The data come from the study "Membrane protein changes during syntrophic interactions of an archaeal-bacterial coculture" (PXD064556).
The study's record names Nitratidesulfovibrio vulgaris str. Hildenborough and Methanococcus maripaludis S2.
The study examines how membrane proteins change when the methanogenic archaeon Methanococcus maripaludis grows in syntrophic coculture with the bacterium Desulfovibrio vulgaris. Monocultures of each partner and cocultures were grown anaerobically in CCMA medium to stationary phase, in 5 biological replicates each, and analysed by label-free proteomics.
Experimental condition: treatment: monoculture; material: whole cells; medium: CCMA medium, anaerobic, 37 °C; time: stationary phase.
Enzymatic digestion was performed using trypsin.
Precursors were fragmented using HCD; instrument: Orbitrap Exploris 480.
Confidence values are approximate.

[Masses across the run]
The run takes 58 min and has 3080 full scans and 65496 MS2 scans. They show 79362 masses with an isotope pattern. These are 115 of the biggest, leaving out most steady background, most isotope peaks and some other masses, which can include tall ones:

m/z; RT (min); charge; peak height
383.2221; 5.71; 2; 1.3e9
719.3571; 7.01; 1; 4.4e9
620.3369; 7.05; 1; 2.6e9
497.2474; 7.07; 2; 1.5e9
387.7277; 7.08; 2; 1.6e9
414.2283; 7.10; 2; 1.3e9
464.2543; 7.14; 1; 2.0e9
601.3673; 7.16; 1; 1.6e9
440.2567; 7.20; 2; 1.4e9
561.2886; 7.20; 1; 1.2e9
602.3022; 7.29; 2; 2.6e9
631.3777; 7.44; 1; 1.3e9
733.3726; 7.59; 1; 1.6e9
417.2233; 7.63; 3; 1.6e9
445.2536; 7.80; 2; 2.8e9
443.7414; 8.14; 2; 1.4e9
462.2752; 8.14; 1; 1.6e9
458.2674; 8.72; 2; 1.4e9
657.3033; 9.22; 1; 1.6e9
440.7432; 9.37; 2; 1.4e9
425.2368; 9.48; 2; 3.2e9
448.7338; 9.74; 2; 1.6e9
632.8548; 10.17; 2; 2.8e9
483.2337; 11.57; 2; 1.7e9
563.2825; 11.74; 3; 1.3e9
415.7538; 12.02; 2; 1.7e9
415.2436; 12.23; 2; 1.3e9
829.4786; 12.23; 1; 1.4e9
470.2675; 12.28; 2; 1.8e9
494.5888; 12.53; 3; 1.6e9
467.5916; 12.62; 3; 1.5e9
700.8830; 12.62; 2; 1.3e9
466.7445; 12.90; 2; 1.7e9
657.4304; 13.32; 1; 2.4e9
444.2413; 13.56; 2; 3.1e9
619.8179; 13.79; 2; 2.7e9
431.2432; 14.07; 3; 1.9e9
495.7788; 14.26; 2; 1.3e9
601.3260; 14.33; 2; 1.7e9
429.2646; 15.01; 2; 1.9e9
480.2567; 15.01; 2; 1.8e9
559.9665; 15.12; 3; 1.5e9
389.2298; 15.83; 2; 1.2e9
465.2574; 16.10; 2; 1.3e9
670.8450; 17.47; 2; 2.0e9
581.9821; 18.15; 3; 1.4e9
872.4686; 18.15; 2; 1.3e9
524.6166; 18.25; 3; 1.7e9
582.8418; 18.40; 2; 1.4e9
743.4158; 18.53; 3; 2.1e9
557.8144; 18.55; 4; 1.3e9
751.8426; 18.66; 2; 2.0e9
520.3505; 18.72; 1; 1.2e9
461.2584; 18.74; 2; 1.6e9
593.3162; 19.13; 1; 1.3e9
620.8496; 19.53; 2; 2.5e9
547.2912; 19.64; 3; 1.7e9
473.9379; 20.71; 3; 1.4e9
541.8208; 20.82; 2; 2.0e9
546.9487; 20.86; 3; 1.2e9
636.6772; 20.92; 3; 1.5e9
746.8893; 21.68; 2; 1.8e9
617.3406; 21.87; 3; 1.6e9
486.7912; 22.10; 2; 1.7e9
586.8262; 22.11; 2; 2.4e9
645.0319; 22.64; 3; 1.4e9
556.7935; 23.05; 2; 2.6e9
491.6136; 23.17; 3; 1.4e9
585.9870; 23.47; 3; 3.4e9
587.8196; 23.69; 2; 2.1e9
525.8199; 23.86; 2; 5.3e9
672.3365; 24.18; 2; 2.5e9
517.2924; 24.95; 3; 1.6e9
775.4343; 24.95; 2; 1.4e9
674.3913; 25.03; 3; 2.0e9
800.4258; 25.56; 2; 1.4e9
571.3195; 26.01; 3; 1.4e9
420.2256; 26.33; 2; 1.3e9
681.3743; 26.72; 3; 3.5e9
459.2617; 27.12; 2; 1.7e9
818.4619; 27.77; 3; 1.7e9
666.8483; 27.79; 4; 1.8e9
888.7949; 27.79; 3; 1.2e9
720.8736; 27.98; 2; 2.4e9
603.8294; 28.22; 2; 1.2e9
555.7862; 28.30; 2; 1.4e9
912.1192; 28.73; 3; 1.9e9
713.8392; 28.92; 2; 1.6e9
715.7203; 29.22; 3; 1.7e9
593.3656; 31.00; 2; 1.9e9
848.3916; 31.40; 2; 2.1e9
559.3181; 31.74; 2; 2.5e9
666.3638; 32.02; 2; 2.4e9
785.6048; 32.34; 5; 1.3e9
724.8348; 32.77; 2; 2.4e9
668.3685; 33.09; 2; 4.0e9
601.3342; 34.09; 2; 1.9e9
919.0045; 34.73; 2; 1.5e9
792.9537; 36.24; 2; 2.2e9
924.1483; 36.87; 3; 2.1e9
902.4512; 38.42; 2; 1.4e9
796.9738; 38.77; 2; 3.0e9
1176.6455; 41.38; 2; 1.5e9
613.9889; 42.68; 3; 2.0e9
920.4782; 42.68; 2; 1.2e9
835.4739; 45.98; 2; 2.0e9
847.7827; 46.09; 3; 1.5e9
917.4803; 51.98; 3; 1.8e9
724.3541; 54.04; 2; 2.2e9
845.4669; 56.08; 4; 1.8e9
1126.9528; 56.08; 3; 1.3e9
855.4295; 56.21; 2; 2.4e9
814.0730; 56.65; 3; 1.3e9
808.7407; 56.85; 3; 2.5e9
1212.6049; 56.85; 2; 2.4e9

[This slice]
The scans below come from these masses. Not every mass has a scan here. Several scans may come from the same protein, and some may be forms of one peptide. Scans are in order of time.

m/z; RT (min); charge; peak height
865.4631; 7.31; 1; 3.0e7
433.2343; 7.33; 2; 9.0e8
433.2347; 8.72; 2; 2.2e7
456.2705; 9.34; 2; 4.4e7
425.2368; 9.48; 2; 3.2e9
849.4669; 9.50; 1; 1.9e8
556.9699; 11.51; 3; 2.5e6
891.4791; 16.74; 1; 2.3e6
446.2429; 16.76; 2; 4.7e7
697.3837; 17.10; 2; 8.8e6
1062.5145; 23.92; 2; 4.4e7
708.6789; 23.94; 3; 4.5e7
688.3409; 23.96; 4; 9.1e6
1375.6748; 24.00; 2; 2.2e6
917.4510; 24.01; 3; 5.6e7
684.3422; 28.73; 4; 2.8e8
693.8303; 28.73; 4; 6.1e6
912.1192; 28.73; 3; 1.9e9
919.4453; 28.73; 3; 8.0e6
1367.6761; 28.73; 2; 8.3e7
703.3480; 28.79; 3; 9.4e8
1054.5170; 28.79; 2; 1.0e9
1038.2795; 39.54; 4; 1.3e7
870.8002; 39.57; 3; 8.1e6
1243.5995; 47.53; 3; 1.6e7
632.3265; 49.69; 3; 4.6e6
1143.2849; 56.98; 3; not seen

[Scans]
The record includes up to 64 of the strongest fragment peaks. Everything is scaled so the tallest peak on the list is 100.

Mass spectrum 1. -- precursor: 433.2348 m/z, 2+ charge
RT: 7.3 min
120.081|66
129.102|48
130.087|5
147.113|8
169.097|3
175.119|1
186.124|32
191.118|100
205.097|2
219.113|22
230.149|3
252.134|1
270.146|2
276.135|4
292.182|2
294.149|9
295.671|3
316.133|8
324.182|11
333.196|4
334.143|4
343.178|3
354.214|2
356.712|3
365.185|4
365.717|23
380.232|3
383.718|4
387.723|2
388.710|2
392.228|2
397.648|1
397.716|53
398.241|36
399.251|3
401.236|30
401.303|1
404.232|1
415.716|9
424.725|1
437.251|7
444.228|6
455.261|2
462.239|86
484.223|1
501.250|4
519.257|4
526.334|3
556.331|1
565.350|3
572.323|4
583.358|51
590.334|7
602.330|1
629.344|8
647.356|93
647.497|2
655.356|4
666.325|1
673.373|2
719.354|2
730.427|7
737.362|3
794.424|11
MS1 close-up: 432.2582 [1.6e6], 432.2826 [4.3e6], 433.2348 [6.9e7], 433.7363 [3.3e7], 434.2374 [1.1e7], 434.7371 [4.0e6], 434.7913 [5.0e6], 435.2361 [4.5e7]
Plausible peptides:
1. AFGKPAM(ox)K [99%]
Protein: TRAM domain-containing protein (MMP0076, Q6M142)
Labelled peaks:
| m/z | ion |
|---|---|
| 120.081 | imm(F) |
| 129.102 | y1-H2O |
| 130.087 | y1-NH3 |
| 147.113 | y1 |
| 169.097 | internal PA |
| 186.124 | internal GK |
| 191.118 | a2 |
| 205.097 | internal FG |
| 219.113 | b2 |
| 230.149 | y2-CH4SO |
| 276.135 | b3 |
| 292.182 | y6-CH4SO(2+) |
| 294.149 | y2 |
| 295.671 | y5(2+) |
| 316.133 | internal PAM(ox) |
| 324.182 | y6(2+) |
| 354.214 | internal GKPA |
| 365.185 | y3 |
| 365.717 | y7-CH4SO(2+) |
| 397.716 | y7(2+) |
| 398.241 | y4-CH4SO |
| 401.236 | prec-CH4SO(2+) |
| 404.232 | b4 |
| 424.725 | prec-NH3(2+) |
| 444.228 | y4-H2O |
| 462.239 | y4 |
| 526.334 | y5-CH4SO |
| 572.323 | b6 |
| 583.358 | y6-CH4SO |
| 590.334 | y5 |
| 647.356 | y6 |
| 655.356 | b7-CH4SO |
| 719.354 | b7 |
| 730.427 | y7-CH4SO |
| 794.424 | y7 |

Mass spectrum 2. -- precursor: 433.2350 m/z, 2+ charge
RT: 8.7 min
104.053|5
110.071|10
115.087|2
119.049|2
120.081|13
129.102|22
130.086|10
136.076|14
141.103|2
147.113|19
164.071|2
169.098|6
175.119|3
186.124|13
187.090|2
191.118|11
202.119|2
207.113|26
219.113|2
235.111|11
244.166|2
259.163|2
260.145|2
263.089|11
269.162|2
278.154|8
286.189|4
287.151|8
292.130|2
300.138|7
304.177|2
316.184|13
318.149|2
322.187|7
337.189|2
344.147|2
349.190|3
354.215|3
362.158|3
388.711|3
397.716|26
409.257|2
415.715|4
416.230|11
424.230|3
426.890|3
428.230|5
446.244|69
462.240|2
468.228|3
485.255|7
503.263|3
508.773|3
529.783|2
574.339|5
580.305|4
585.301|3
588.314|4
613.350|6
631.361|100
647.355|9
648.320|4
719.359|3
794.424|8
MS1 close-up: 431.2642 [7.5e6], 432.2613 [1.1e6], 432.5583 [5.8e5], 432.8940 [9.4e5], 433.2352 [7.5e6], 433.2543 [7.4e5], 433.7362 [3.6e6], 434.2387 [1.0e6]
Plausible peptides: no reliable match

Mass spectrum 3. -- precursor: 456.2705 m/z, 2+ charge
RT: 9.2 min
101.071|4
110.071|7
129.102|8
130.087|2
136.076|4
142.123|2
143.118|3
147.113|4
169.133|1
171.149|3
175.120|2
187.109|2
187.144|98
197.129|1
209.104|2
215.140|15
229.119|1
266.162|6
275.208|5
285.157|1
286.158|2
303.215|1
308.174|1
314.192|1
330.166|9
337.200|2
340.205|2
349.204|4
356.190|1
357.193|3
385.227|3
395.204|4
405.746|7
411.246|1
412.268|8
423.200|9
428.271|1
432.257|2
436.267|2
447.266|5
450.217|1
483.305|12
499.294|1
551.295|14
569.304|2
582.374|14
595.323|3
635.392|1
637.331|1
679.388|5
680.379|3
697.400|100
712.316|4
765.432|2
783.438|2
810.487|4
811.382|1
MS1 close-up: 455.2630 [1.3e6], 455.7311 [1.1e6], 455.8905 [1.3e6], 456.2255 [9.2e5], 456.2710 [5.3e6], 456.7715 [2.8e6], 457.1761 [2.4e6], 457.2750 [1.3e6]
Plausible peptides:
1. KEHELKK [85%]
Protein: Uncharacterized protein YlxW (UPF0749 family) (HNP92_000266, A0A7J9S2L2)
Labelled peaks:
| m/z | ion |
|---|---|
| 110.071 | imm(H) |
| 129.102 | y1-H2O |
| 130.087 | y1-NH3 |
| 147.113 | y1 |
| 275.208 | y2 |
| 395.204 | b3 |
| 447.266 | prec-H2O(2+) |
| 637.331 | b5 |
| 765.432 | b6 |
| 783.438 | y6 |

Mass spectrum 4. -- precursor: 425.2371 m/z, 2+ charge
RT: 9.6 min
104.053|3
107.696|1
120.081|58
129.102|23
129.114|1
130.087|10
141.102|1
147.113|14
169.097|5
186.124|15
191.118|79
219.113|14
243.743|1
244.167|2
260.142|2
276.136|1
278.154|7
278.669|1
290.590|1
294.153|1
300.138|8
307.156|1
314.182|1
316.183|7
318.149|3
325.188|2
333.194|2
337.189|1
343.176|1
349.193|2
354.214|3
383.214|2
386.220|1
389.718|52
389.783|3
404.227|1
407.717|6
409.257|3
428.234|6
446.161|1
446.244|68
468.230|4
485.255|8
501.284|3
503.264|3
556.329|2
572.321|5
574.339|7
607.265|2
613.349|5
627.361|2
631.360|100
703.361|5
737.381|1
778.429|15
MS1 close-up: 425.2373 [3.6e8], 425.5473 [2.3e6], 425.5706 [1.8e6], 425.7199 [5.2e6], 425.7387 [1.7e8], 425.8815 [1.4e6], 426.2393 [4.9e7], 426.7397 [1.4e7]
Against scan 1, the neutral mass is about 16.00 Da lighter. The peaks in common include that scan's b2, b3, b4, b6 and y1. Moved by the same mass: scan 1's b7 to 703.361, y2 to 278.154, y3 to 349.193, y4 to 446.244, y5 to 574.339.
Plausible peptides:
1. AFGKPAMK [99%]
Protein: TRAM domain-containing protein (MMP0076, Q6M142)
Labelled peaks:
| m/z | ion |
|---|---|
| 104.053 | imm(M) |
| 120.081 | imm(F) |
| 129.102 | y1-H2O |
| 130.087 | y1-NH3 |
| 141.102 | internal PA-CO |
| 147.113 | y1 |
| 169.097 | internal PA |
| 186.124 | internal GK |
| 191.118 | a2 |
| 219.113 | b2 |
| 260.142 | y2-H2O |
| 276.136 | b3 |
| 278.154 | y2 |
| 300.138 | internal PAM |
| 316.183 | y6(2+) |
| 333.194 | internal FGK |
| 343.176 | b7-H2O(2+) |
| 349.193 | y3 |
| 354.214 | internal GKPA |
| 386.220 | b4-H2O |
| 389.718 | y7(2+) |
| 404.227 | b4 |
| 428.234 | y4-H2O |
| 446.244 | y4 |
| 501.284 | b5 |
| 572.321 | b6 |
| 574.339 | y5 |
| 631.360 | y6 |
| 703.361 | b7 |
| 778.429 | y7 |

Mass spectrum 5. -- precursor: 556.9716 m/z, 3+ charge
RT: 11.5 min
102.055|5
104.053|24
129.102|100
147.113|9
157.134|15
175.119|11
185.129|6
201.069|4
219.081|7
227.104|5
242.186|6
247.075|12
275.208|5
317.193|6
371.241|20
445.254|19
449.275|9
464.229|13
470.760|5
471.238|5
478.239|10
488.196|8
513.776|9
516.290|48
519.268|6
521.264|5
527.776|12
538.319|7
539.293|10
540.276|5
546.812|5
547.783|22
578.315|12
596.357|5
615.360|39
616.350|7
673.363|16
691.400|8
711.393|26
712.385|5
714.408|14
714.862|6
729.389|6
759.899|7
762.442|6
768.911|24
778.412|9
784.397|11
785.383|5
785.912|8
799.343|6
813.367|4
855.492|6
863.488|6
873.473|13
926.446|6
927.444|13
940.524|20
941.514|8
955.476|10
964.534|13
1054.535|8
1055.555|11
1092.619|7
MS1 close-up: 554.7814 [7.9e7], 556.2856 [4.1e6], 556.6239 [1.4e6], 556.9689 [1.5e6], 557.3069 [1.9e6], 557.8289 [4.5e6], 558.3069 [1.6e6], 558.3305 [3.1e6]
Plausible peptides:
1. IKDEKDPEVVAQAAR [75%]
Labelled peaks:
| m/z | ion |
|---|---|
| 102.055 | imm(E) |
| 175.119 | y1 |
| 242.186 | b2 |
| 317.193 | y3 |
| 445.254 | y4 |
| 470.760 | y9(2+) |
| 478.239 | b8(2+) |
| 488.196 | internal DEKD |
| 516.290 | y5 |
| 519.268 | b9-NH3(2+) |
| 527.776 | b9(2+) |
| 615.360 | y6 |
| 712.385 | b13(2+) |
| 729.389 | b6 |
| 778.412 | y14(2+) |
| 940.524 | y9 |
| 955.476 | b8 |
| 1054.535 | b9 |
| 1055.555 | y10 |

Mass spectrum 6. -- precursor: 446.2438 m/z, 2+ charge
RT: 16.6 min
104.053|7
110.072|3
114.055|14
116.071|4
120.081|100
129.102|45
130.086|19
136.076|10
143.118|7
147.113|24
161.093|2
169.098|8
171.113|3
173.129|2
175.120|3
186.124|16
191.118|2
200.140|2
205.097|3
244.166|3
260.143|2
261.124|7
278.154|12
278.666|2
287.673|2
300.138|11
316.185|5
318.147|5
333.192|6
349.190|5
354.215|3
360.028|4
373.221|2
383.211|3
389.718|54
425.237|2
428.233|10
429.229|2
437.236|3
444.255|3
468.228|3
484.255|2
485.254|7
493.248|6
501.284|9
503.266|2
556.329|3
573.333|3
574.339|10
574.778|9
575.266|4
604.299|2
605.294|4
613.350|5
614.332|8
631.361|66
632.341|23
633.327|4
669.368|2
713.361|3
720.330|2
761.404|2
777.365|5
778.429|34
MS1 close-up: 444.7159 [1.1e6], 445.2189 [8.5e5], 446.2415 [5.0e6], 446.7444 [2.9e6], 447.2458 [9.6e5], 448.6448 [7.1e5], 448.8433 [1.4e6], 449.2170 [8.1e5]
Relative to scan 4, the neutral mass is about 42.01 Da heavier. Shared peaks include that scan's y1, y2, y3, y5, y6, y6(2+), y7 and y7(2+). Moved by the same mass: scan 4's b2 to 261.124, b3 to 318.147, b6 to 614.332.
Plausible peptides:
1. (ac)-AFGKPAMK [99%]
Protein: TRAM domain-containing protein (MMP0076, Q6M142)
Labelled peaks:
| m/z | ion |
|---|---|
| 104.053 | imm(M) |
| 114.055 | b1 |
| 120.081 | imm(F) |
| 129.102 | y1-H2O |
| 130.086 | y1-NH3 |
| 147.113 | y1 |
| 169.098 | internal PA |
| 186.124 | internal GK |
| 205.097 | internal FG |
| 260.143 | y2-H2O |
| 261.124 | b2 |
| 278.154 | y2 |
| 287.673 | y5(2+) |
| 300.138 | b3-H2O |
| 316.185 | y6(2+) |
| 318.147 | b3 |
| 333.192 | internal FGK |
| 349.190 | y3 |
| 354.215 | internal GKPA |
| 389.718 | y7(2+) |
| 428.233 | b4-H2O |
| 437.236 | prec-H2O(2+) |
| 574.339 | y5 |
| 614.332 | b6 |
| 631.361 | y6 |
| 761.404 | y7-NH3 |
| 778.429 | y7 |

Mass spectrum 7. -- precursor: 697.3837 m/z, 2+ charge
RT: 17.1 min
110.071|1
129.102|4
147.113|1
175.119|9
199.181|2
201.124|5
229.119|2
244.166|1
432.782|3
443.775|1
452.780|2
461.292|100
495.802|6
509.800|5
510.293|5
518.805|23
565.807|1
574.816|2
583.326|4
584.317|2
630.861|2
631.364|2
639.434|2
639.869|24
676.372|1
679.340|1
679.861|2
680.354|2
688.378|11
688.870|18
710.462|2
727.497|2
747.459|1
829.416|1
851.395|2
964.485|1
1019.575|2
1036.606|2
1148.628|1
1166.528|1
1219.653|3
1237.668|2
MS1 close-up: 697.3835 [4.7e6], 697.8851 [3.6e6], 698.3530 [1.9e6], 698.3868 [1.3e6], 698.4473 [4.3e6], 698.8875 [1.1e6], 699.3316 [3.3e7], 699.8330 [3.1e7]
Plausible peptides: none found

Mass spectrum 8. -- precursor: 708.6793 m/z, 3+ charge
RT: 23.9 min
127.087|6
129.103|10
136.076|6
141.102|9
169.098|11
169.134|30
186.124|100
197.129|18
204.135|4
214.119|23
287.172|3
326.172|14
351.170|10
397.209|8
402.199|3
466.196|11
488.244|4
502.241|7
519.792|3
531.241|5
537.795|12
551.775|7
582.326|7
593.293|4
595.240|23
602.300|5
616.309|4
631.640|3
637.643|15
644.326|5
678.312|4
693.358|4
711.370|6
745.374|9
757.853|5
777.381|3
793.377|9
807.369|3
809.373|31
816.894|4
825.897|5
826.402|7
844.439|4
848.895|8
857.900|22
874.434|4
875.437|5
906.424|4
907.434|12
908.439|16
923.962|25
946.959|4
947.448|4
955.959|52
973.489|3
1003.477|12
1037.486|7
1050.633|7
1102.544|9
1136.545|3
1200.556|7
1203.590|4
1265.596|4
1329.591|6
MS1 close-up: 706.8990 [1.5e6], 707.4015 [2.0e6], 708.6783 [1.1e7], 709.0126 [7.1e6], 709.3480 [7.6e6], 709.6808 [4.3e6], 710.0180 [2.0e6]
Plausible peptides:
1. NVPVEAGKEYEVTIEDM(ox)GK [99%]
Protein: TRAM domain-containing protein (MMP0076, Q6M142)
Labelled peaks:
| m/z | ion |
|---|---|
| 129.103 | y1-H2O |
| 136.076 | imm(Y) |
| 169.134 | internal VP-CO |
| 186.124 | a2 |
| 197.129 | internal VP |
| 204.135 | y2 |
| 214.119 | b2 |
| 287.172 | y3-CH4SO |
| 326.172 | internal PVE |
| 351.170 | y3 |
| 397.209 | internal PVEA |
| 402.199 | y4-CH4SO |
| 466.196 | y4 |
| 531.241 | y5-CH4SO |
| 582.326 | internal PVEAGK |
| 593.293 | b6-NH3 |
| 595.240 | y5 |
| 637.643 | y17(3+) |
| 644.326 | y6-CH4SO |
| 745.374 | y7-CH4SO |
| 757.853 | y13(2+) |
| 793.377 | y14(2+) |
| 809.373 | y7 |
| 825.897 | y15-CH4SO(2+) |
| 826.402 | y15-CH4SO(2+) 13C |
| 844.439 | y8-CH4SO |
| 848.895 | y15-H2O(2+) |
| 857.900 | y15(2+) |
| 875.437 | y16-CH4SO(2+) |
| 907.434 | y16(2+) |
| 908.439 | y8 |
| 923.962 | y17-CH4SO(2+) |
| 946.959 | y17-H2O(2+) |
| 947.448 | y17-NH3(2+) |
| 955.959 | y17(2+) |
| 973.489 | y9-CH4SO |
| 1037.486 | y9 |
| 1136.545 | y10-CH4SO |
| 1200.556 | y10 |
| 1265.596 | y11-CH4SO |
| 1329.591 | y11 |

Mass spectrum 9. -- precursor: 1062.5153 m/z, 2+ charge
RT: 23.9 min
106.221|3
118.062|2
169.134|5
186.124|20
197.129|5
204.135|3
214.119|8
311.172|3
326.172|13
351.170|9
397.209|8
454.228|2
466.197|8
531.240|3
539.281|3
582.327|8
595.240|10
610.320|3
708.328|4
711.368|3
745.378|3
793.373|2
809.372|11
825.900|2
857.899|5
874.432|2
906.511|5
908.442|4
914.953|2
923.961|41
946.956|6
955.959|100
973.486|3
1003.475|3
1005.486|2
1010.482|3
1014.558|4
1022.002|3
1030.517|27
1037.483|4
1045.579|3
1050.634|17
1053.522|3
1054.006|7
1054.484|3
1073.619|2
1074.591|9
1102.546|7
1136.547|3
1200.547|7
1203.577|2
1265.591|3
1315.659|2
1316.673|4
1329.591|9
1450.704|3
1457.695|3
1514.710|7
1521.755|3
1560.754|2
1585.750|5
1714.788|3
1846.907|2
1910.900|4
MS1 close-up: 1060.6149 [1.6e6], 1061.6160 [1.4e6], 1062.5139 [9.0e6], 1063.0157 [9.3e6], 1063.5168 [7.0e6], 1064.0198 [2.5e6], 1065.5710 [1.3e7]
Same neutral mass as scan 8, in a different charge state and at about the same time. Shared peaks include scan 8's y7, y8, y9, y10, y11, y14(2+), y15(2+) and y17(2+).
Plausible peptides:
1. NVPVEAGKEYEVTIEDM(ox)GK [99%]
Protein: TRAM domain-containing protein (MMP0076, Q6M142)
Labelled peaks:
| m/z | ion |
|---|---|
| 169.134 | internal VP-CO |
| 186.124 | a2 |
| 197.129 | internal VP |
| 204.135 | y2 |
| 214.119 | b2 |
| 311.172 | b3 |
| 326.172 | internal PVE |
| 351.170 | y3 |
| 397.209 | internal PVEA |
| 454.228 | b9-NH3(2+) |
| 466.197 | y4 |
| 531.240 | y5-CH4SO |
| 539.281 | b5 |
| 582.327 | a6 |
| 595.240 | y5 |
| 610.320 | b6 |
| 708.328 | y6 |
| 745.378 | y7-CH4SO |
| 793.373 | y14(2+) |
| 809.372 | y7 |
| 825.900 | y15-CH4SO(2+) |
| 857.899 | y15(2+) |
| 908.442 | y8 |
| 923.961 | y17-CH4SO(2+) |
| 946.956 | y17-H2O(2+) |
| 955.959 | y17(2+) |
| 973.486 | y9-CH4SO |
| 1005.486 | y18(2+) |
| 1030.517 | prec-CH4SO(2+) |
| 1037.483 | y9 |
| 1054.006 | prec-NH3(2+) |
| 1136.547 | y10-CH4SO |
| 1200.547 | y10 |
| 1265.591 | y11-CH4SO |
| 1315.659 | b12 |
| 1329.591 | y11 |
| 1450.704 | y13-CH4SO |
| 1457.695 | y12 |
| 1514.710 | y13 |
| 1521.755 | y14-CH4SO |
| 1585.750 | y14 |
| 1714.788 | y15 |
| 1846.907 | y17-CH4SO |
| 1910.900 | y17 |

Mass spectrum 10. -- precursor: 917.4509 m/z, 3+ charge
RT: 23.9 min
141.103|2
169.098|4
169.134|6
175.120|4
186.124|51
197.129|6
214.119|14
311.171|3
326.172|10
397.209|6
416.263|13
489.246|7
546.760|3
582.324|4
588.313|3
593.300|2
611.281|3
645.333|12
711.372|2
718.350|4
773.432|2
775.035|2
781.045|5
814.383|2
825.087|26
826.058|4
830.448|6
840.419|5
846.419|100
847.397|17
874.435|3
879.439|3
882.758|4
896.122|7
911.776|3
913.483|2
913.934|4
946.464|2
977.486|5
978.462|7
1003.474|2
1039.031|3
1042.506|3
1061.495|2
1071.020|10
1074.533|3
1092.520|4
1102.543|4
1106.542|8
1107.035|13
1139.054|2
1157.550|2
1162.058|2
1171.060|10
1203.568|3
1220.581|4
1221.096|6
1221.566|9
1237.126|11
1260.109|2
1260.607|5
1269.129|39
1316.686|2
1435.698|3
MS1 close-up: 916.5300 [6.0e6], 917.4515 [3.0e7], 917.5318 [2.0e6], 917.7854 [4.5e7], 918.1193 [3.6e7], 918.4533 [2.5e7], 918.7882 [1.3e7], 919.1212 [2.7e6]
Compared with scan 8, the neutral mass is about 626.31 Da heavier. Recurring here: scan 8's b2. Shifted by that mass: that scan's y2 to 830.448 (y9 here), y3 to 977.486 (y10 here), y4 to 1092.520 (y11 here), y5 to 1221.566 (y12 here), y7 to 1435.698 (y14 here).
Plausible peptides:
1. NVPVEAGKEYEVTIEDM(ox)GKGGDGIAR [99%]
Protein: TRAM domain-containing protein (MMP0076, Q6M142)
Labelled peaks:
| m/z | ion |
|---|---|
| 169.134 | internal VP-CO |
| 175.120 | y1 |
| 186.124 | a2 |
| 197.129 | internal VP |
| 214.119 | b2 |
| 311.171 | b3 |
| 326.172 | internal PVE |
| 397.209 | internal PVEA |
| 416.263 | y4 |
| 489.246 | y10(2+) |
| 546.760 | y11(2+) |
| 582.324 | internal PVEAGK |
| 588.313 | y6 |
| 593.300 | b6-NH3 |
| 611.281 | y12(2+) |
| 645.333 | y7 |
| 718.350 | y14(2+) |
| 773.432 | y8 |
| 830.448 | y9 |
| 846.419 | y24(3+) |
| 879.439 | y25(3+) |
| 896.122 | prec-CH4SO(3+) |
| 911.776 | prec-NH3(3+) |
| 913.483 | y10-CH4SO |
| 913.934 | y17(2+) |
| 946.464 | y18-CH4SO(2+) |
| 977.486 | y10 |
| 978.462 | y18(2+) |
| 1042.506 | y19(2+) |
| 1071.020 | y20(2+) |
| 1074.533 | y21-CH4SO(2+) |
| 1092.520 | y11 |
| 1106.542 | y21(2+) |
| 1107.035 | y21(2+) 13C |
| 1139.054 | y22-CH4SO(2+) |
| 1162.058 | y22-H2O(2+) |
| 1171.060 | y22(2+) |
| 1220.581 | y23(2+) |
| 1221.566 | y12 |
| 1237.126 | y24-CH4SO(2+) |
| 1260.109 | y24-H2O(2+) |
| 1260.607 | y24-NH3(2+) |
| 1269.129 | y24(2+) |
| 1435.698 | y14 |

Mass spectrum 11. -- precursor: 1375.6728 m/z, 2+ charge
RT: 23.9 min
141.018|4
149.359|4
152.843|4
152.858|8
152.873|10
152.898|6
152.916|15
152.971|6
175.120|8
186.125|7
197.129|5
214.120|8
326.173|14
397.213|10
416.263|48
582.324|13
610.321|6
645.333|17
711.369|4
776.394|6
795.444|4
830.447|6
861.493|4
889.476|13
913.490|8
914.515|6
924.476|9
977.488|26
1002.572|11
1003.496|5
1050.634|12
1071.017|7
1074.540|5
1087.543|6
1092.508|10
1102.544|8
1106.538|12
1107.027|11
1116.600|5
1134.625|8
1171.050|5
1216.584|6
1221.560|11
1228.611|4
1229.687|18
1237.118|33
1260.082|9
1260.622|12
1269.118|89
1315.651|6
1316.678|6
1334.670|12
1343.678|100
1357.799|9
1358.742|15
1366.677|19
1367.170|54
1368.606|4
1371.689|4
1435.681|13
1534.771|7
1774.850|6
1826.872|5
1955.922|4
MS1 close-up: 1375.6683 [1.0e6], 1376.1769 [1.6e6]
The same neutral mass as scan 10, in a different charge state and at about the same time. The peaks in common include that scan's y10, y11, y12, y14, y20(2+), y21(2+), y22(2+) and y24(2+).
Plausible peptides:
1. NVPVEAGKEYEVTIEDM(ox)GKGGDGIAR [99%]
Protein: TRAM domain-containing protein (MMP0076, Q6M142)
Labelled peaks:
| m/z | ion |
|---|---|
| 175.120 | y1 |
| 186.125 | a2 |
| 197.129 | internal VP |
| 214.120 | b2 |
| 326.173 | internal PVE |
| 416.263 | y4 |
| 582.324 | a6 |
| 610.321 | b6 |
| 645.333 | y7 |
| 795.444 | b8 |
| 830.447 | y9 |
| 913.490 | y10-CH4SO |
| 924.476 | b9 |
| 977.488 | y10 |
| 1071.017 | y20(2+) |
| 1074.540 | y21-CH4SO(2+) |
| 1087.543 | b10 |
| 1092.508 | y11 |
| 1106.538 | y21(2+) |
| 1171.050 | y22(2+) |
| 1216.584 | b11 |
| 1221.560 | y12 |
| 1237.118 | y24-CH4SO(2+) |
| 1260.622 | y24-NH3(2+) |
| 1269.118 | y24(2+) |
| 1315.651 | b12 |
| 1343.678 | prec-CH4SO(2+) |
| 1366.677 | prec-H2O(2+) |
| 1367.170 | prec-NH3(2+) |
| 1371.689 | y14-CH4SO |
| 1435.681 | y14 |
| 1534.771 | y15 |
| 1826.872 | y17 |
| 1955.922 | y18 |

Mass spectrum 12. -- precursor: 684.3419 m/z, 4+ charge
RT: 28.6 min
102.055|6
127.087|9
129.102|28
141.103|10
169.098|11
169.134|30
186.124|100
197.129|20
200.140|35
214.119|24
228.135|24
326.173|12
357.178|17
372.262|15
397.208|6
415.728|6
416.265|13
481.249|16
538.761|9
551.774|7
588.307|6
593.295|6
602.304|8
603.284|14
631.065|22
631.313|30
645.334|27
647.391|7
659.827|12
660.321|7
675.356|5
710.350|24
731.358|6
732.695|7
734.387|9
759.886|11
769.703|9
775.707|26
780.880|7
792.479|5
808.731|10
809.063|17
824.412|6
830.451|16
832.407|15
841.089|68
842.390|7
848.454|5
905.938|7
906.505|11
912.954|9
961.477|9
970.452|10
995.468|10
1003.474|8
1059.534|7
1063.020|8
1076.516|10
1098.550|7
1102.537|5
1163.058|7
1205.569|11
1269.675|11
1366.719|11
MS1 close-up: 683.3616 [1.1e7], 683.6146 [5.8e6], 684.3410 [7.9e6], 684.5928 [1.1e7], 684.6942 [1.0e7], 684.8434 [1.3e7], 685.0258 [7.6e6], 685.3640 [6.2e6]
Compared with scan 10, the neutral mass is about 15.99 Da lighter. Recurring here: scan 10's b2, y4, y6, y7 and y9. Moved by the same mass, divided by the ion's charge: scan 10's y10(2+) to 481.249, y11 to 1076.516, y11(2+) to 538.761, y12 to 1205.569, y12(2+) to 603.284.
Plausible peptides:
1. NVPVEAGKEYEVTIEDMGKGGDGIAR [99%]
Protein: TRAM domain-containing protein (MMP0076, Q6M142)
Labelled peaks:
| m/z | ion |
|---|---|
| 102.055 | imm(E) |
| 169.134 | internal VP-CO |
| 186.124 | a2 |
| 197.129 | internal VP |
| 214.119 | b2 |
| 326.173 | internal PVE |
| 397.208 | internal PVEA |
| 415.728 | y9(2+) |
| 416.265 | y4 |
| 481.249 | y10(2+) |
| 538.761 | y11(2+) |
| 588.307 | y6 |
| 593.295 | b6-NH3 |
| 603.284 | y12(2+) |
| 631.065 | y24(4+) |
| 631.313 | y24(4+) 13C |
| 645.334 | y7 |
| 659.827 | y13(2+) |
| 710.350 | y14(2+) |
| 732.695 | y21(3+) |
| 759.886 | y15(2+) |
| 775.707 | y22(3+) |
| 808.731 | y23(3+) |
| 809.063 | y23(3+) 13C |
| 824.412 | y16(2+) |
| 830.451 | y9 |
| 841.089 | y24(3+) |
| 905.938 | y17(2+) |
| 970.452 | y18(2+) |
| 1063.020 | y20(2+) |
| 1076.516 | y11 |
| 1102.537 | b21(2+) |
| 1163.058 | y22(2+) |
| 1205.569 | y12 |
Probable second peptide in the scan: NLEIDTPPLNITDEDPKK (3+), giving b2 228.135, b3 357.178, y3 372.262, y6 731.358, y7 832.407, y9 1059.534, y11 1269.675, y12 1366.719

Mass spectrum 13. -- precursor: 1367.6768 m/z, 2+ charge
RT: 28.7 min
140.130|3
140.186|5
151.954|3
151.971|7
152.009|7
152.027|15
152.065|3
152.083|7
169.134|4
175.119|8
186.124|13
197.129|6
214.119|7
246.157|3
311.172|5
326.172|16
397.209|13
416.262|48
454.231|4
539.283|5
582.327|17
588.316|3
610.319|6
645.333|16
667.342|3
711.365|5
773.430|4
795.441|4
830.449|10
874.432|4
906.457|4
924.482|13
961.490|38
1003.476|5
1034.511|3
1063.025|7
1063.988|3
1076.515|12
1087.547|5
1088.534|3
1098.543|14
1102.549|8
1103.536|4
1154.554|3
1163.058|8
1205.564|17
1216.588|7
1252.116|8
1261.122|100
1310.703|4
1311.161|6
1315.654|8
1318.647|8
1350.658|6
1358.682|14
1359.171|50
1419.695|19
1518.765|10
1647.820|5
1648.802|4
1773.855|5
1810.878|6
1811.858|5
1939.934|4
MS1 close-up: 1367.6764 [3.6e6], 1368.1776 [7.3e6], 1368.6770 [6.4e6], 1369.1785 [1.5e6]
The same neutral mass as scan 12, at another charge and at about the same time. Recurring here: scan 12's y4, y6, y7, y9, y11, y12, y20(2+) and y22(2+).
Plausible peptides:
1. NVPVEAGKEYEVTIEDMGKGGDGIAR [99%]
Protein: TRAM domain-containing protein (MMP0076, Q6M142)
Labelled peaks:
| m/z | ion |
|---|---|
| 169.134 | internal VP-CO |
| 175.119 | y1 |
| 186.124 | a2 |
| 197.129 | internal VP |
| 214.119 | b2 |
| 246.157 | y2 |
| 311.172 | b3 |
| 326.172 | internal PVE |
| 397.209 | internal PVEA |
| 416.262 | y4 |
| 454.231 | internal PVEAG |
| 539.283 | b5 |
| 582.327 | a6 |
| 588.316 | y6 |
| 610.319 | b6 |
| 645.333 | y7 |
| 667.342 | b7 |
| 773.430 | y8 |
| 795.441 | b8 |
| 830.449 | y9 |
| 924.482 | b9 |
| 961.490 | y10 |
| 1034.511 | y19(2+) |
| 1063.025 | y20(2+) |
| 1076.515 | y11 |
| 1087.547 | b10 |
| 1098.543 | y21(2+) |
| 1154.554 | y22-NH3(2+) |
| 1163.058 | y22(2+) |
| 1205.564 | y12 |
| 1216.588 | b11 |
| 1252.116 | y24-H2O(2+) |
| 1261.122 | y24(2+) |
| 1315.654 | b12 |
| 1318.647 | y13 |
| 1358.682 | prec-H2O(2+) |
| 1359.171 | prec-NH3(2+) |
| 1419.695 | y14 |
| 1518.765 | y15 |
| 1647.820 | y16 |
| 1773.855 | b16 |
| 1810.878 | y17 |
| 1939.934 | y18 |

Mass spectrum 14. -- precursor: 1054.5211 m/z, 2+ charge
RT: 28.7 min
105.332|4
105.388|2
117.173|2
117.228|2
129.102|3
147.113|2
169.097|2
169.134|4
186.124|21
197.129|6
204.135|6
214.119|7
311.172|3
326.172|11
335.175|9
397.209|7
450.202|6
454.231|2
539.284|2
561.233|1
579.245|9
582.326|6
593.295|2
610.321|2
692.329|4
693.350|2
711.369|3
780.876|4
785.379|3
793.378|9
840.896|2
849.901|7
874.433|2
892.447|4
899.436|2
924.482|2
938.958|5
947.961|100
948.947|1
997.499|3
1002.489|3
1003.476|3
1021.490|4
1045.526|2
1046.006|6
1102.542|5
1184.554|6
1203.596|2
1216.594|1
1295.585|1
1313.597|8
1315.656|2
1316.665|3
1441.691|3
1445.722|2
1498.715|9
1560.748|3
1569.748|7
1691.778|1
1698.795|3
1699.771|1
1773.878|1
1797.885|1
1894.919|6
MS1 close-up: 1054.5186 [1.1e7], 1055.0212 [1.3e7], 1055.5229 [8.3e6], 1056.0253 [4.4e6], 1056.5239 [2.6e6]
Relative to scan 9, the neutral mass is about 15.99 Da lighter. Shared peaks include that scan's b2, b3, b5, b6, b12 and y2. Moved by the same mass: that scan's y3 to 335.175, y4 to 450.202, y5 to 579.245, y6 to 692.329, y7 to 793.378.
Plausible peptides:
1. NVPVEAGKEYEVTIEDMGK [99%]
Protein: TRAM domain-containing protein (MMP0076, Q6M142)
Labelled peaks:
| m/z | ion |
|---|---|
| 129.102 | y1-H2O |
| 147.113 | y1 |
| 169.134 | internal VP-CO |
| 186.124 | a2 |
| 197.129 | internal VP |
| 204.135 | y2 |
| 214.119 | b2 |
| 311.172 | b3 |
| 326.172 | internal PVE |
| 335.175 | y3 |
| 397.209 | internal PVEA |
| 450.202 | y4 |
| 454.231 | b9-NH3(2+) |
| 539.284 | b5 |
| 561.233 | y5-H2O |
| 579.245 | y5 |
| 582.326 | a6 |
| 593.295 | b6-NH3 |
| 610.321 | b6 |
| 692.329 | y6 |
| 785.379 | y14(2+) |
| 793.378 | y7 |
| 840.896 | y15-H2O(2+) |
| 849.901 | y15(2+) |
| 874.433 | y8-H2O |
| 892.447 | y8 |
| 899.436 | y16(2+) |
| 924.482 | b9 |
| 938.958 | y17-H2O(2+) |
| 947.961 | y17(2+) |
| 997.499 | y18(2+) |
| 1003.476 | y9-H2O |
| 1021.490 | y9 |
| 1046.006 | prec-NH3(2+) |
| 1184.554 | y10 |
| 1216.594 | b11 |
| 1295.585 | y11-H2O |
| 1313.597 | y11 |
| 1315.656 | b12 |
| 1316.665 | b12 13C |
| 1441.691 | y12 |
| 1498.715 | y13 |
| 1569.748 | y14 |
| 1698.795 | y15 |
| 1894.919 | y17 |

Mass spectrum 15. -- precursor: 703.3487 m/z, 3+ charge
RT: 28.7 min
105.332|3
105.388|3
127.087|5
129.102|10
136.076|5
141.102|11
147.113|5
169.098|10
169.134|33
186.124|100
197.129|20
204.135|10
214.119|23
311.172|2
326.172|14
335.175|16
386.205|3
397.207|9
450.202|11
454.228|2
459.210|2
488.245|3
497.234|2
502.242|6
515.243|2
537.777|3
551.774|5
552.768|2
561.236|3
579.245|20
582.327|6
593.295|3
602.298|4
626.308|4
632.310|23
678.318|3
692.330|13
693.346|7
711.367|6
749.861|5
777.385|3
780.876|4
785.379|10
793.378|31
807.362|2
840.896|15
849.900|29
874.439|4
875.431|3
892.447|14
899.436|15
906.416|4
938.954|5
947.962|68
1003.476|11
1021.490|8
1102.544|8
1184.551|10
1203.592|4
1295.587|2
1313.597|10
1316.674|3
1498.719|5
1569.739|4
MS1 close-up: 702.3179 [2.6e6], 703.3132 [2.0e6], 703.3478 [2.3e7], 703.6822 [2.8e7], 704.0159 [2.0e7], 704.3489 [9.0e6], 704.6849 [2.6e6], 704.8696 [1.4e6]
Same neutral mass as scan 14, at another charge and at about the same time. Recurring here: scan 14's y10, y11, y13, y14, y14(2+), y15(2+), y16(2+) and y17(2+).
Plausible peptides:
1. NVPVEAGKEYEVTIEDMGK [99%]
Protein: TRAM domain-containing protein (MMP0076, Q6M142)
Labelled peaks:
| m/z | ion |
|---|---|
| 129.102 | y1-H2O |
| 136.076 | imm(Y) |
| 147.113 | y1 |
| 169.134 | internal VP-CO |
| 186.124 | a2 |
| 197.129 | internal VP |
| 204.135 | y2 |
| 214.119 | b2 |
| 311.172 | b3 |
| 326.172 | internal PVE |
| 335.175 | y3 |
| 386.205 | internal EAGK |
| 397.207 | internal PVEA |
| 450.202 | y4 |
| 454.228 | b9-NH3(2+) |
| 459.210 | internal TIED |
| 502.242 | y9-H2O(2+) |
| 561.236 | y5-H2O |
| 579.245 | y5 |
| 582.327 | internal PVEAGK |
| 593.295 | b6-NH3 |
| 632.310 | y17(3+) |
| 692.330 | y6 |
| 749.861 | y13(2+) |
| 785.379 | y14(2+) |
| 793.378 | y7 |
| 840.896 | y15-H2O(2+) |
| 849.900 | y15(2+) |
| 874.439 | y8-H2O |
| 892.447 | y8 |
| 899.436 | y16(2+) |
| 938.954 | y17-H2O(2+) |
| 947.962 | y17(2+) |
| 1003.476 | y9-H2O |
| 1021.490 | y9 |
| 1184.551 | y10 |
| 1295.587 | y11-H2O |
| 1313.597 | y11 |
| 1498.719 | y13 |
| 1569.739 | y14 |

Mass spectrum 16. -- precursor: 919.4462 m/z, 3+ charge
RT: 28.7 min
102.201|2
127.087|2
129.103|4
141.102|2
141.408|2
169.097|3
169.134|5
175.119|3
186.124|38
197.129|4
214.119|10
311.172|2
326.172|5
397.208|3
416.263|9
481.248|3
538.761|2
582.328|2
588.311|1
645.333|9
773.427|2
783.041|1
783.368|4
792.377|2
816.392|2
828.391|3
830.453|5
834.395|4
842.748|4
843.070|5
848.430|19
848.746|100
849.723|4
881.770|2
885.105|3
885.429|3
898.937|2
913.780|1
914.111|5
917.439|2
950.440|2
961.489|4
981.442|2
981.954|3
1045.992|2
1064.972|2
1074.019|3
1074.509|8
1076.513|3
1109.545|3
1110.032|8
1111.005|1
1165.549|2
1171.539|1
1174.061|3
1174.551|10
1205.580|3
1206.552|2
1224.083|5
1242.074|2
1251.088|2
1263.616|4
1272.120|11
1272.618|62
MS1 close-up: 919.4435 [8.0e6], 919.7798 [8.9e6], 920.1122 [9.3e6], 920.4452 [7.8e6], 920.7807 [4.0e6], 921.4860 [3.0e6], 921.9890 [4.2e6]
Compared with scan 13, the neutral mass is about 21.98 Da heavier. Shared peaks include scan 13's y1, y4, y6, y7, y8, y9, y10 and y11. Shifted by that mass, divided by the ion's charge: that scan's y20(2+) to 1074.019, y22(2+) to 1174.061, y24(2+) to 1272.120.
Plausible peptides:
1. NVPVEAGKEYEVTIEDMGKGGDGIAR, carrying a sodium ion in place of a proton (+21.982 Da) at an undetermined site [90%]
Protein: TRAM domain-containing protein (MMP0076, Q6M142)
Labelled peaks:
| m/z | ion |
|---|---|
| 175.119 | y1 |
| 186.124 | a2 |
| 214.119 | b2 |
| 311.172 | b3 |
| 326.172 | internal PVE |
| 397.208 | internal PVEA |
| 416.263 | y4 |
| 481.248 | y10(2+) |
| 538.761 | y11(2+) |
| 582.328 | internal PVEAGK |
| 588.311 | y6 |
| 645.333 | y7 |
| 773.427 | y8 |
| 830.453 | y9 |
| 913.780 | prec-NH3(3+) |
| 961.489 | y10 |
| 981.442 | y18(2+) |
| 1074.019 | y20(2+) |
| 1076.513 | y11 |
| 1165.549 | y22-NH3(2+) |
| 1174.061 | y22(2+) |
| 1272.120 | y24(2+) |

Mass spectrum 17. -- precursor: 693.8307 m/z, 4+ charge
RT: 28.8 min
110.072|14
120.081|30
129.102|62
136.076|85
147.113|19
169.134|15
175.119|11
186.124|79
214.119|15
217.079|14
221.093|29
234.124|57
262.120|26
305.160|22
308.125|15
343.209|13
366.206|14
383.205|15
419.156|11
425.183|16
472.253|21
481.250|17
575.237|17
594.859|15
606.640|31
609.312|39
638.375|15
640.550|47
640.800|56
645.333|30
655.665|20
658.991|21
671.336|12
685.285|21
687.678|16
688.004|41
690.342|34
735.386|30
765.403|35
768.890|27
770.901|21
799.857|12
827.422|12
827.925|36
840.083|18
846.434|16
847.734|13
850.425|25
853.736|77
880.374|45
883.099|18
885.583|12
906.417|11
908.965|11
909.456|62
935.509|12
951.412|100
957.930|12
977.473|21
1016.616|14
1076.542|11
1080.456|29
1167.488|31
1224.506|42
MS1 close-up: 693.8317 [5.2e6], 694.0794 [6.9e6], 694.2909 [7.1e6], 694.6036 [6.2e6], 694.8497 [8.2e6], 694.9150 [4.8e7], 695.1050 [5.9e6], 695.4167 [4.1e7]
Plausible peptides: unidentified

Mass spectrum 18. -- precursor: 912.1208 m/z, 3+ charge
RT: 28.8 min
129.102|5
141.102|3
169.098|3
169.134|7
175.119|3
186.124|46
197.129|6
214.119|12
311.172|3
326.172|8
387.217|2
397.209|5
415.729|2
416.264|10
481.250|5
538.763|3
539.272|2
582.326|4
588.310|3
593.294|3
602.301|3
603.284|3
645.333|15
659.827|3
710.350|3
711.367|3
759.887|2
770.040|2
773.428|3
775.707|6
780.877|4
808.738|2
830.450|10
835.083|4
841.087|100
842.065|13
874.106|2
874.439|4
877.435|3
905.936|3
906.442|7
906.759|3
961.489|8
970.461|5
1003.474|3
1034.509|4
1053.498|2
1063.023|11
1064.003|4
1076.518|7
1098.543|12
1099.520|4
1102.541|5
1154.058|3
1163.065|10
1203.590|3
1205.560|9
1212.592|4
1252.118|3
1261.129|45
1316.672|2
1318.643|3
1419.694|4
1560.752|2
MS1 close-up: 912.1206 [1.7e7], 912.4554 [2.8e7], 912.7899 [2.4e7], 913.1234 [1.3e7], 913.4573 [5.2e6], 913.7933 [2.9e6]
Same neutral mass as scan 13, at another charge and at about the same time. The peaks in common include scan 13's y12, y13, y14, y19(2+), y20(2+), y21(2+), y22(2+) and y24(2+).
Plausible peptides:
1. NVPVEAGKEYEVTIEDMGKGGDGIAR [99%]
Protein: TRAM domain-containing protein (MMP0076, Q6M142)
Labelled peaks:
| m/z | ion |
|---|---|
| 169.134 | internal VP-CO |
| 175.119 | y1 |
| 186.124 | a2 |
| 197.129 | internal VP |
| 214.119 | b2 |
| 311.172 | b3 |
| 326.172 | internal PVE |
| 387.217 | y8(2+) |
| 397.209 | internal PVEA |
| 415.729 | y9(2+) |
| 416.264 | y4 |
| 481.250 | y10(2+) |
| 538.763 | y11(2+) |
| 582.326 | internal PVEAGK |
| 588.310 | y6 |
| 593.294 | b6-NH3 |
| 603.284 | y12(2+) |
| 645.333 | y7 |
| 659.827 | y13(2+) |
| 710.350 | y14(2+) |
| 759.887 | y15(2+) |
| 773.428 | y8 |
| 830.450 | y9 |
| 841.087 | y24(3+) |
| 874.106 | y25(3+) |
| 874.439 | y25(3+) 13C |
| 905.936 | y17(2+) |
| 906.442 | prec-NH3(3+) |
| 961.489 | y10 |
| 970.461 | y18(2+) |
| 1034.509 | y19(2+) |
| 1063.023 | y20(2+) |
| 1076.518 | y11 |
| 1098.543 | y21(2+) |
| 1102.541 | b21(2+) |
| 1154.058 | y22-H2O(2+) |
| 1163.065 | y22(2+) |
| 1203.590 | y23-H2O(2+) |
| 1205.560 | y12 |
| 1212.592 | y23(2+) |
| 1252.118 | y24-H2O(2+) |
| 1261.129 | y24(2+) |
| 1318.643 | y13 |
| 1419.694 | y14 |

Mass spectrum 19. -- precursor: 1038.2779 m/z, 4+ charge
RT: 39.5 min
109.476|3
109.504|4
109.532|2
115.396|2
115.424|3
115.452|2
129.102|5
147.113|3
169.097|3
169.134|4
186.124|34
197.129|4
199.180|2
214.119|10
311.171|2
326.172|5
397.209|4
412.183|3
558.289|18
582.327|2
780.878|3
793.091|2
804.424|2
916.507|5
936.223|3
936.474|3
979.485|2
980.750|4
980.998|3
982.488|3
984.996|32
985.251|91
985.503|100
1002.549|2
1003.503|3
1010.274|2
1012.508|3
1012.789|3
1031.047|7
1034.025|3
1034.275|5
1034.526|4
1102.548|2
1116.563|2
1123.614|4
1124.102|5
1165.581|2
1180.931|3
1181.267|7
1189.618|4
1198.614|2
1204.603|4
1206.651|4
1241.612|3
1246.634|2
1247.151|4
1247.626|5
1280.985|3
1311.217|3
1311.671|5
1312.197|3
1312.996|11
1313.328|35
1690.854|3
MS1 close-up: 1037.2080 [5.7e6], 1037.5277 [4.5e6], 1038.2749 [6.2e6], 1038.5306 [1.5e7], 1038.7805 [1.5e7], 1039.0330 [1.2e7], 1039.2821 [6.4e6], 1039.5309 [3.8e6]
Against scan 18, the neutral mass is about 1415.74 Da heavier. Recurring here: scan 18's b2, b3 and b21(2+). Shifted by that mass, divided by the ion's charge: scan 18's y9(2+) to 1123.614 (y22(2+) here), y11(2+) to 1246.634 (y24(2+) here), y24(3+) to 1312.996 (y37(3+) here).
Plausible peptides:
1. NVPVEAGKEYEVTIEDMGKGGDGIARIDGFVVFVPNAEK [90%]
Protein: TRAM domain-containing protein (MMP0076, Q6M142)
Labelled peaks:
| m/z | ion |
|---|---|
| 129.102 | y1-H2O |
| 147.113 | y1 |
| 186.124 | a2 |
| 214.119 | b2 |
| 311.171 | b3 |
| 326.172 | internal PVE |
| 397.209 | internal PVEA |
| 412.183 | internal PNAE |
| 558.289 | y5 |
| 582.327 | internal PVEAGK |
| 793.091 | y23(3+) |
| 804.424 | y7 |
| 916.507 | y17(2+) |
| 984.996 | y37(4+) |
| 985.251 | y37(4+) 13C |
| 985.503 | y37(4+) 13C2 |
| 1002.549 | y9 |
| 1031.047 | y20(2+) |
| 1034.025 | prec-NH3(4+) |
| 1034.275 | prec-NH3(4+) 13C |
| 1034.526 | prec-NH3(4+) 13C2 |
| 1102.548 | b21(2+) |
| 1123.614 | y22(2+) |
| 1180.931 | y33(3+) |
| 1181.267 | y33(3+) 13C |
| 1189.618 | y11-NH3 |
| 1204.603 | y34(3+) |
| 1206.651 | y11 |
| 1246.634 | y24(2+) |
| 1247.626 | y35(3+) |
| 1312.996 | y37(3+) |
| 1313.328 | y37(3+) 13C |

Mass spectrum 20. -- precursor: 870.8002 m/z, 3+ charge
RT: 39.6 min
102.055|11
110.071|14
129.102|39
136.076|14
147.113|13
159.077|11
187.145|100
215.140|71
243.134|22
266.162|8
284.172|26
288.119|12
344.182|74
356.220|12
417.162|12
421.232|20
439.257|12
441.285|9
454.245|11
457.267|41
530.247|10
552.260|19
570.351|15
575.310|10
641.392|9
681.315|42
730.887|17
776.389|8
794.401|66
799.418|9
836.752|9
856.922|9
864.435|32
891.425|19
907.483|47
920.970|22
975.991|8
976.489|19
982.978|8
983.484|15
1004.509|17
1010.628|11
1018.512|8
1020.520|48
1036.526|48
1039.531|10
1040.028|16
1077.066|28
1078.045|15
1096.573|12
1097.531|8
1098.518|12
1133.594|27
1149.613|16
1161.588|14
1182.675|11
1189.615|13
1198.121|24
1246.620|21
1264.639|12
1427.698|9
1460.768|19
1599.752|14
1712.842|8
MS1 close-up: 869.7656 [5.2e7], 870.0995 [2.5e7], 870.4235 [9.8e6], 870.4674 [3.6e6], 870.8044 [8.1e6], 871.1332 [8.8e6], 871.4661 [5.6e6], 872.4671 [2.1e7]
Plausible peptides:
1. TLELLAQKLGDYDIEILEMHHK picked at isotope +1 [90%]
Protein: 4-hydroxy-tetrahydrodipicolinate reductase (dapB, Q6LYR5)
Labelled peaks:
| m/z | ion |
|---|---|
| 102.055 | imm(E) |
| 110.071 | imm(H) |
| 129.102 | y1-H2O |
| 136.076 | imm(Y) |
| 147.113 | y1 |
| 187.145 | a2 |
| 215.140 | b2 |
| 243.134 | internal LE |
| 266.162 | y2-H2O |
| 284.172 | y2 |
| 344.182 | b3 |
| 356.220 | internal LEL |
| 421.232 | y3 |
| 439.257 | b4-H2O |
| 441.285 | internal LAQK |
| 454.245 | y7(2+) |
| 457.267 | b4 |
| 570.351 | b5 |
| 575.310 | y9(2+) |
| 641.392 | b6 |
| 681.315 | y5 |
| 730.887 | b13(2+) |
| 776.389 | y6-H2O |
| 794.401 | y6 |
| 856.922 | y14(2+) |
| 907.483 | y7 |
| 920.970 | y15(2+) |
| 975.991 | y16-H2O(2+) |
| 976.489 | y16-NH3(2+) |
| 1010.628 | b9 |
| 1018.512 | y8-H2O |
| 1020.520 | y17(2+) |
| 1036.526 | y8 |
| 1077.066 | y18(2+) |
| 1133.594 | y19(2+) |
| 1149.613 | y9 |
| 1182.675 | b11 |
| 1189.615 | y20-NH3(2+) |
| 1198.121 | y20(2+) |
| 1246.620 | y10-H2O |
| 1264.639 | y10 |
| 1427.698 | y11 |
| 1460.768 | b13 |
| 1599.752 | y13 |
| 1712.842 | y14 |

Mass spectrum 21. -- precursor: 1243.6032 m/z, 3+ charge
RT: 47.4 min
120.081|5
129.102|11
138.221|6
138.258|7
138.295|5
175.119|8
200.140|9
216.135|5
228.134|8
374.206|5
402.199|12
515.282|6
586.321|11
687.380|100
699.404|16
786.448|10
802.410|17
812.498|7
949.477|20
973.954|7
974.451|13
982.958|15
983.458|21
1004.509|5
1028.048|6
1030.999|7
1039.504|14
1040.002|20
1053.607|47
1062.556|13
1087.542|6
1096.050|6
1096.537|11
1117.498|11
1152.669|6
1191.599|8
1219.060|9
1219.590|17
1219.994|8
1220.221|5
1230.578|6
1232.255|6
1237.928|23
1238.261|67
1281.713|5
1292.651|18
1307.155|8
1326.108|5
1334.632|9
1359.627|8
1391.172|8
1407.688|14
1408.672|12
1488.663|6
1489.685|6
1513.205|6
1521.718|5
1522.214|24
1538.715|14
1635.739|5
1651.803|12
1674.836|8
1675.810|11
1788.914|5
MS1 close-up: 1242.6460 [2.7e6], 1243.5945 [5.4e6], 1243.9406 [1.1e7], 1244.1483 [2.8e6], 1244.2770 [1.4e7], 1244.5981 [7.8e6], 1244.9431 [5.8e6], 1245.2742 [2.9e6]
Plausible peptides: none found
Several fragments fit a peptide of similar m/z: SSNIIALIDMM(ox)EVPAVQLQEIR (2+), giving y1 175.119, b4 402.199, b5 515.282, b6 586.321, b7 699.404, y6 786.448, y9 1053.607, y10 1152.669, y11 1281.713, b12 1334.632

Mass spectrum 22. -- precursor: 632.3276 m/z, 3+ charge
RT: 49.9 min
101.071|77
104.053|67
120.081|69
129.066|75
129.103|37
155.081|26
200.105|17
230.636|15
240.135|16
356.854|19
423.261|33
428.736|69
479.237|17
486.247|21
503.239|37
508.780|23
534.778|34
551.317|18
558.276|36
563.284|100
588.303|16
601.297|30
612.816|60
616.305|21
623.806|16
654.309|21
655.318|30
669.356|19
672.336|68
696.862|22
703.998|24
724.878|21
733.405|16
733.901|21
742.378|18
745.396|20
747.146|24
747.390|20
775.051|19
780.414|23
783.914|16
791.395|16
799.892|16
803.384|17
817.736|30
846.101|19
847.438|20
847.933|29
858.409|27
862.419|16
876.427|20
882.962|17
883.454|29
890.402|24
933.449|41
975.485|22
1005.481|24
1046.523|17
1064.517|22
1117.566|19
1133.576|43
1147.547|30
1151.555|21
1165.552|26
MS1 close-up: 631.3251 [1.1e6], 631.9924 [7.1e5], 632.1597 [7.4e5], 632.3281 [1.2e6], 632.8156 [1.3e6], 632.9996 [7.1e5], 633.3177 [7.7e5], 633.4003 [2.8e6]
Plausible peptides: unknown

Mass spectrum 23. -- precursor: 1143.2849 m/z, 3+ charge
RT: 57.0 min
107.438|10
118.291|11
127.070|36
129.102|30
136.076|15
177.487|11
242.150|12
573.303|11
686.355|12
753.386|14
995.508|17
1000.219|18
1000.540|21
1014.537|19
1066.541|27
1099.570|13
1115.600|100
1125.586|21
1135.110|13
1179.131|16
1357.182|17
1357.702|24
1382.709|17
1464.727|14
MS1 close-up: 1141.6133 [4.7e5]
Plausible peptides: unknown

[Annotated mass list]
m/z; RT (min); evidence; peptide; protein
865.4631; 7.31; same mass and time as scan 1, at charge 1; AFGKPAM(ox)K; TRAM domain-containing protein (Q6M142)
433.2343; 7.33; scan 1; AFGKPAM(ox)K; TRAM domain-containing protein (Q6M142)
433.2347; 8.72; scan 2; unknown; -
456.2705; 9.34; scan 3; KEHELKK; Uncharacterized protein YlxW (UPF0749 family) (A0A7J9S2L2)
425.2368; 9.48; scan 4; AFGKPAMK; TRAM domain-containing protein (Q6M142)
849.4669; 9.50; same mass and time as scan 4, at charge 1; AFGKPAMK; TRAM domain-containing protein (Q6M142)
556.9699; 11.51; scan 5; IKDEKDPEVVAQAAR (uncertain); -
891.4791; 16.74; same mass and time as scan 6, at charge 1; (ac)-AFGKPAMK; TRAM domain-containing protein (Q6M142)
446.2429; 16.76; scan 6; (ac)-AFGKPAMK; TRAM domain-containing protein (Q6M142)
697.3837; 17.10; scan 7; unknown; -
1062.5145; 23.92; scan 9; NVPVEAGKEYEVTIEDM(ox)GK; TRAM domain-containing protein (Q6M142)
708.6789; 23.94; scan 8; NVPVEAGKEYEVTIEDM(ox)GK; TRAM domain-containing protein (Q6M142)
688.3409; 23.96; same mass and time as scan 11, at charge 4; NVPVEAGKEYEVTIEDM(ox)GKGGDGIAR; TRAM domain-containing protein (Q6M142)
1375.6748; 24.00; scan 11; NVPVEAGKEYEVTIEDM(ox)GKGGDGIAR; TRAM domain-containing protein (Q6M142)
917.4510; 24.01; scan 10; NVPVEAGKEYEVTIEDM(ox)GKGGDGIAR; TRAM domain-containing protein (Q6M142)
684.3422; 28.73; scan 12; NVPVEAGKEYEVTIEDMGKGGDGIAR; TRAM domain-containing protein (Q6M142)
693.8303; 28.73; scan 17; unknown; -
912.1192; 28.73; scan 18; NVPVEAGKEYEVTIEDMGKGGDGIAR; TRAM domain-containing protein (Q6M142)
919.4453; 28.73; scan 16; NVPVEAGKEYEVTIEDMGKGGDGIAR + a sodium ion in place of a proton (+21.982 Da) (site open); TRAM domain-containing protein (Q6M142)
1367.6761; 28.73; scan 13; NVPVEAGKEYEVTIEDMGKGGDGIAR; TRAM domain-containing protein (Q6M142)
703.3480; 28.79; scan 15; NVPVEAGKEYEVTIEDMGK; TRAM domain-containing protein (Q6M142)
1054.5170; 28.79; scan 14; NVPVEAGKEYEVTIEDMGK; TRAM domain-containing protein (Q6M142)
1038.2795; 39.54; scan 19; NVPVEAGKEYEVTIEDMGKGGDGIARIDGFVVFVPNAEK; TRAM domain-containing protein (Q6M142)
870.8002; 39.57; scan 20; TLELLAQKLGDYDIEILEMHHK picked at isotope +1; dapB
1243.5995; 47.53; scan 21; unknown; -
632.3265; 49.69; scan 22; unknown; -
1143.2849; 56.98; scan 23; unknown; -

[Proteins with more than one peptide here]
- Scans 1, 4, 6, 8, 9, 10, 11, 12, 13, 14, 15, 16, 18 and 19: 4 peptides of TRAM domain-containing protein (MMP0076, Q6M142). These scans cover residues 2-48 of its 69 residues.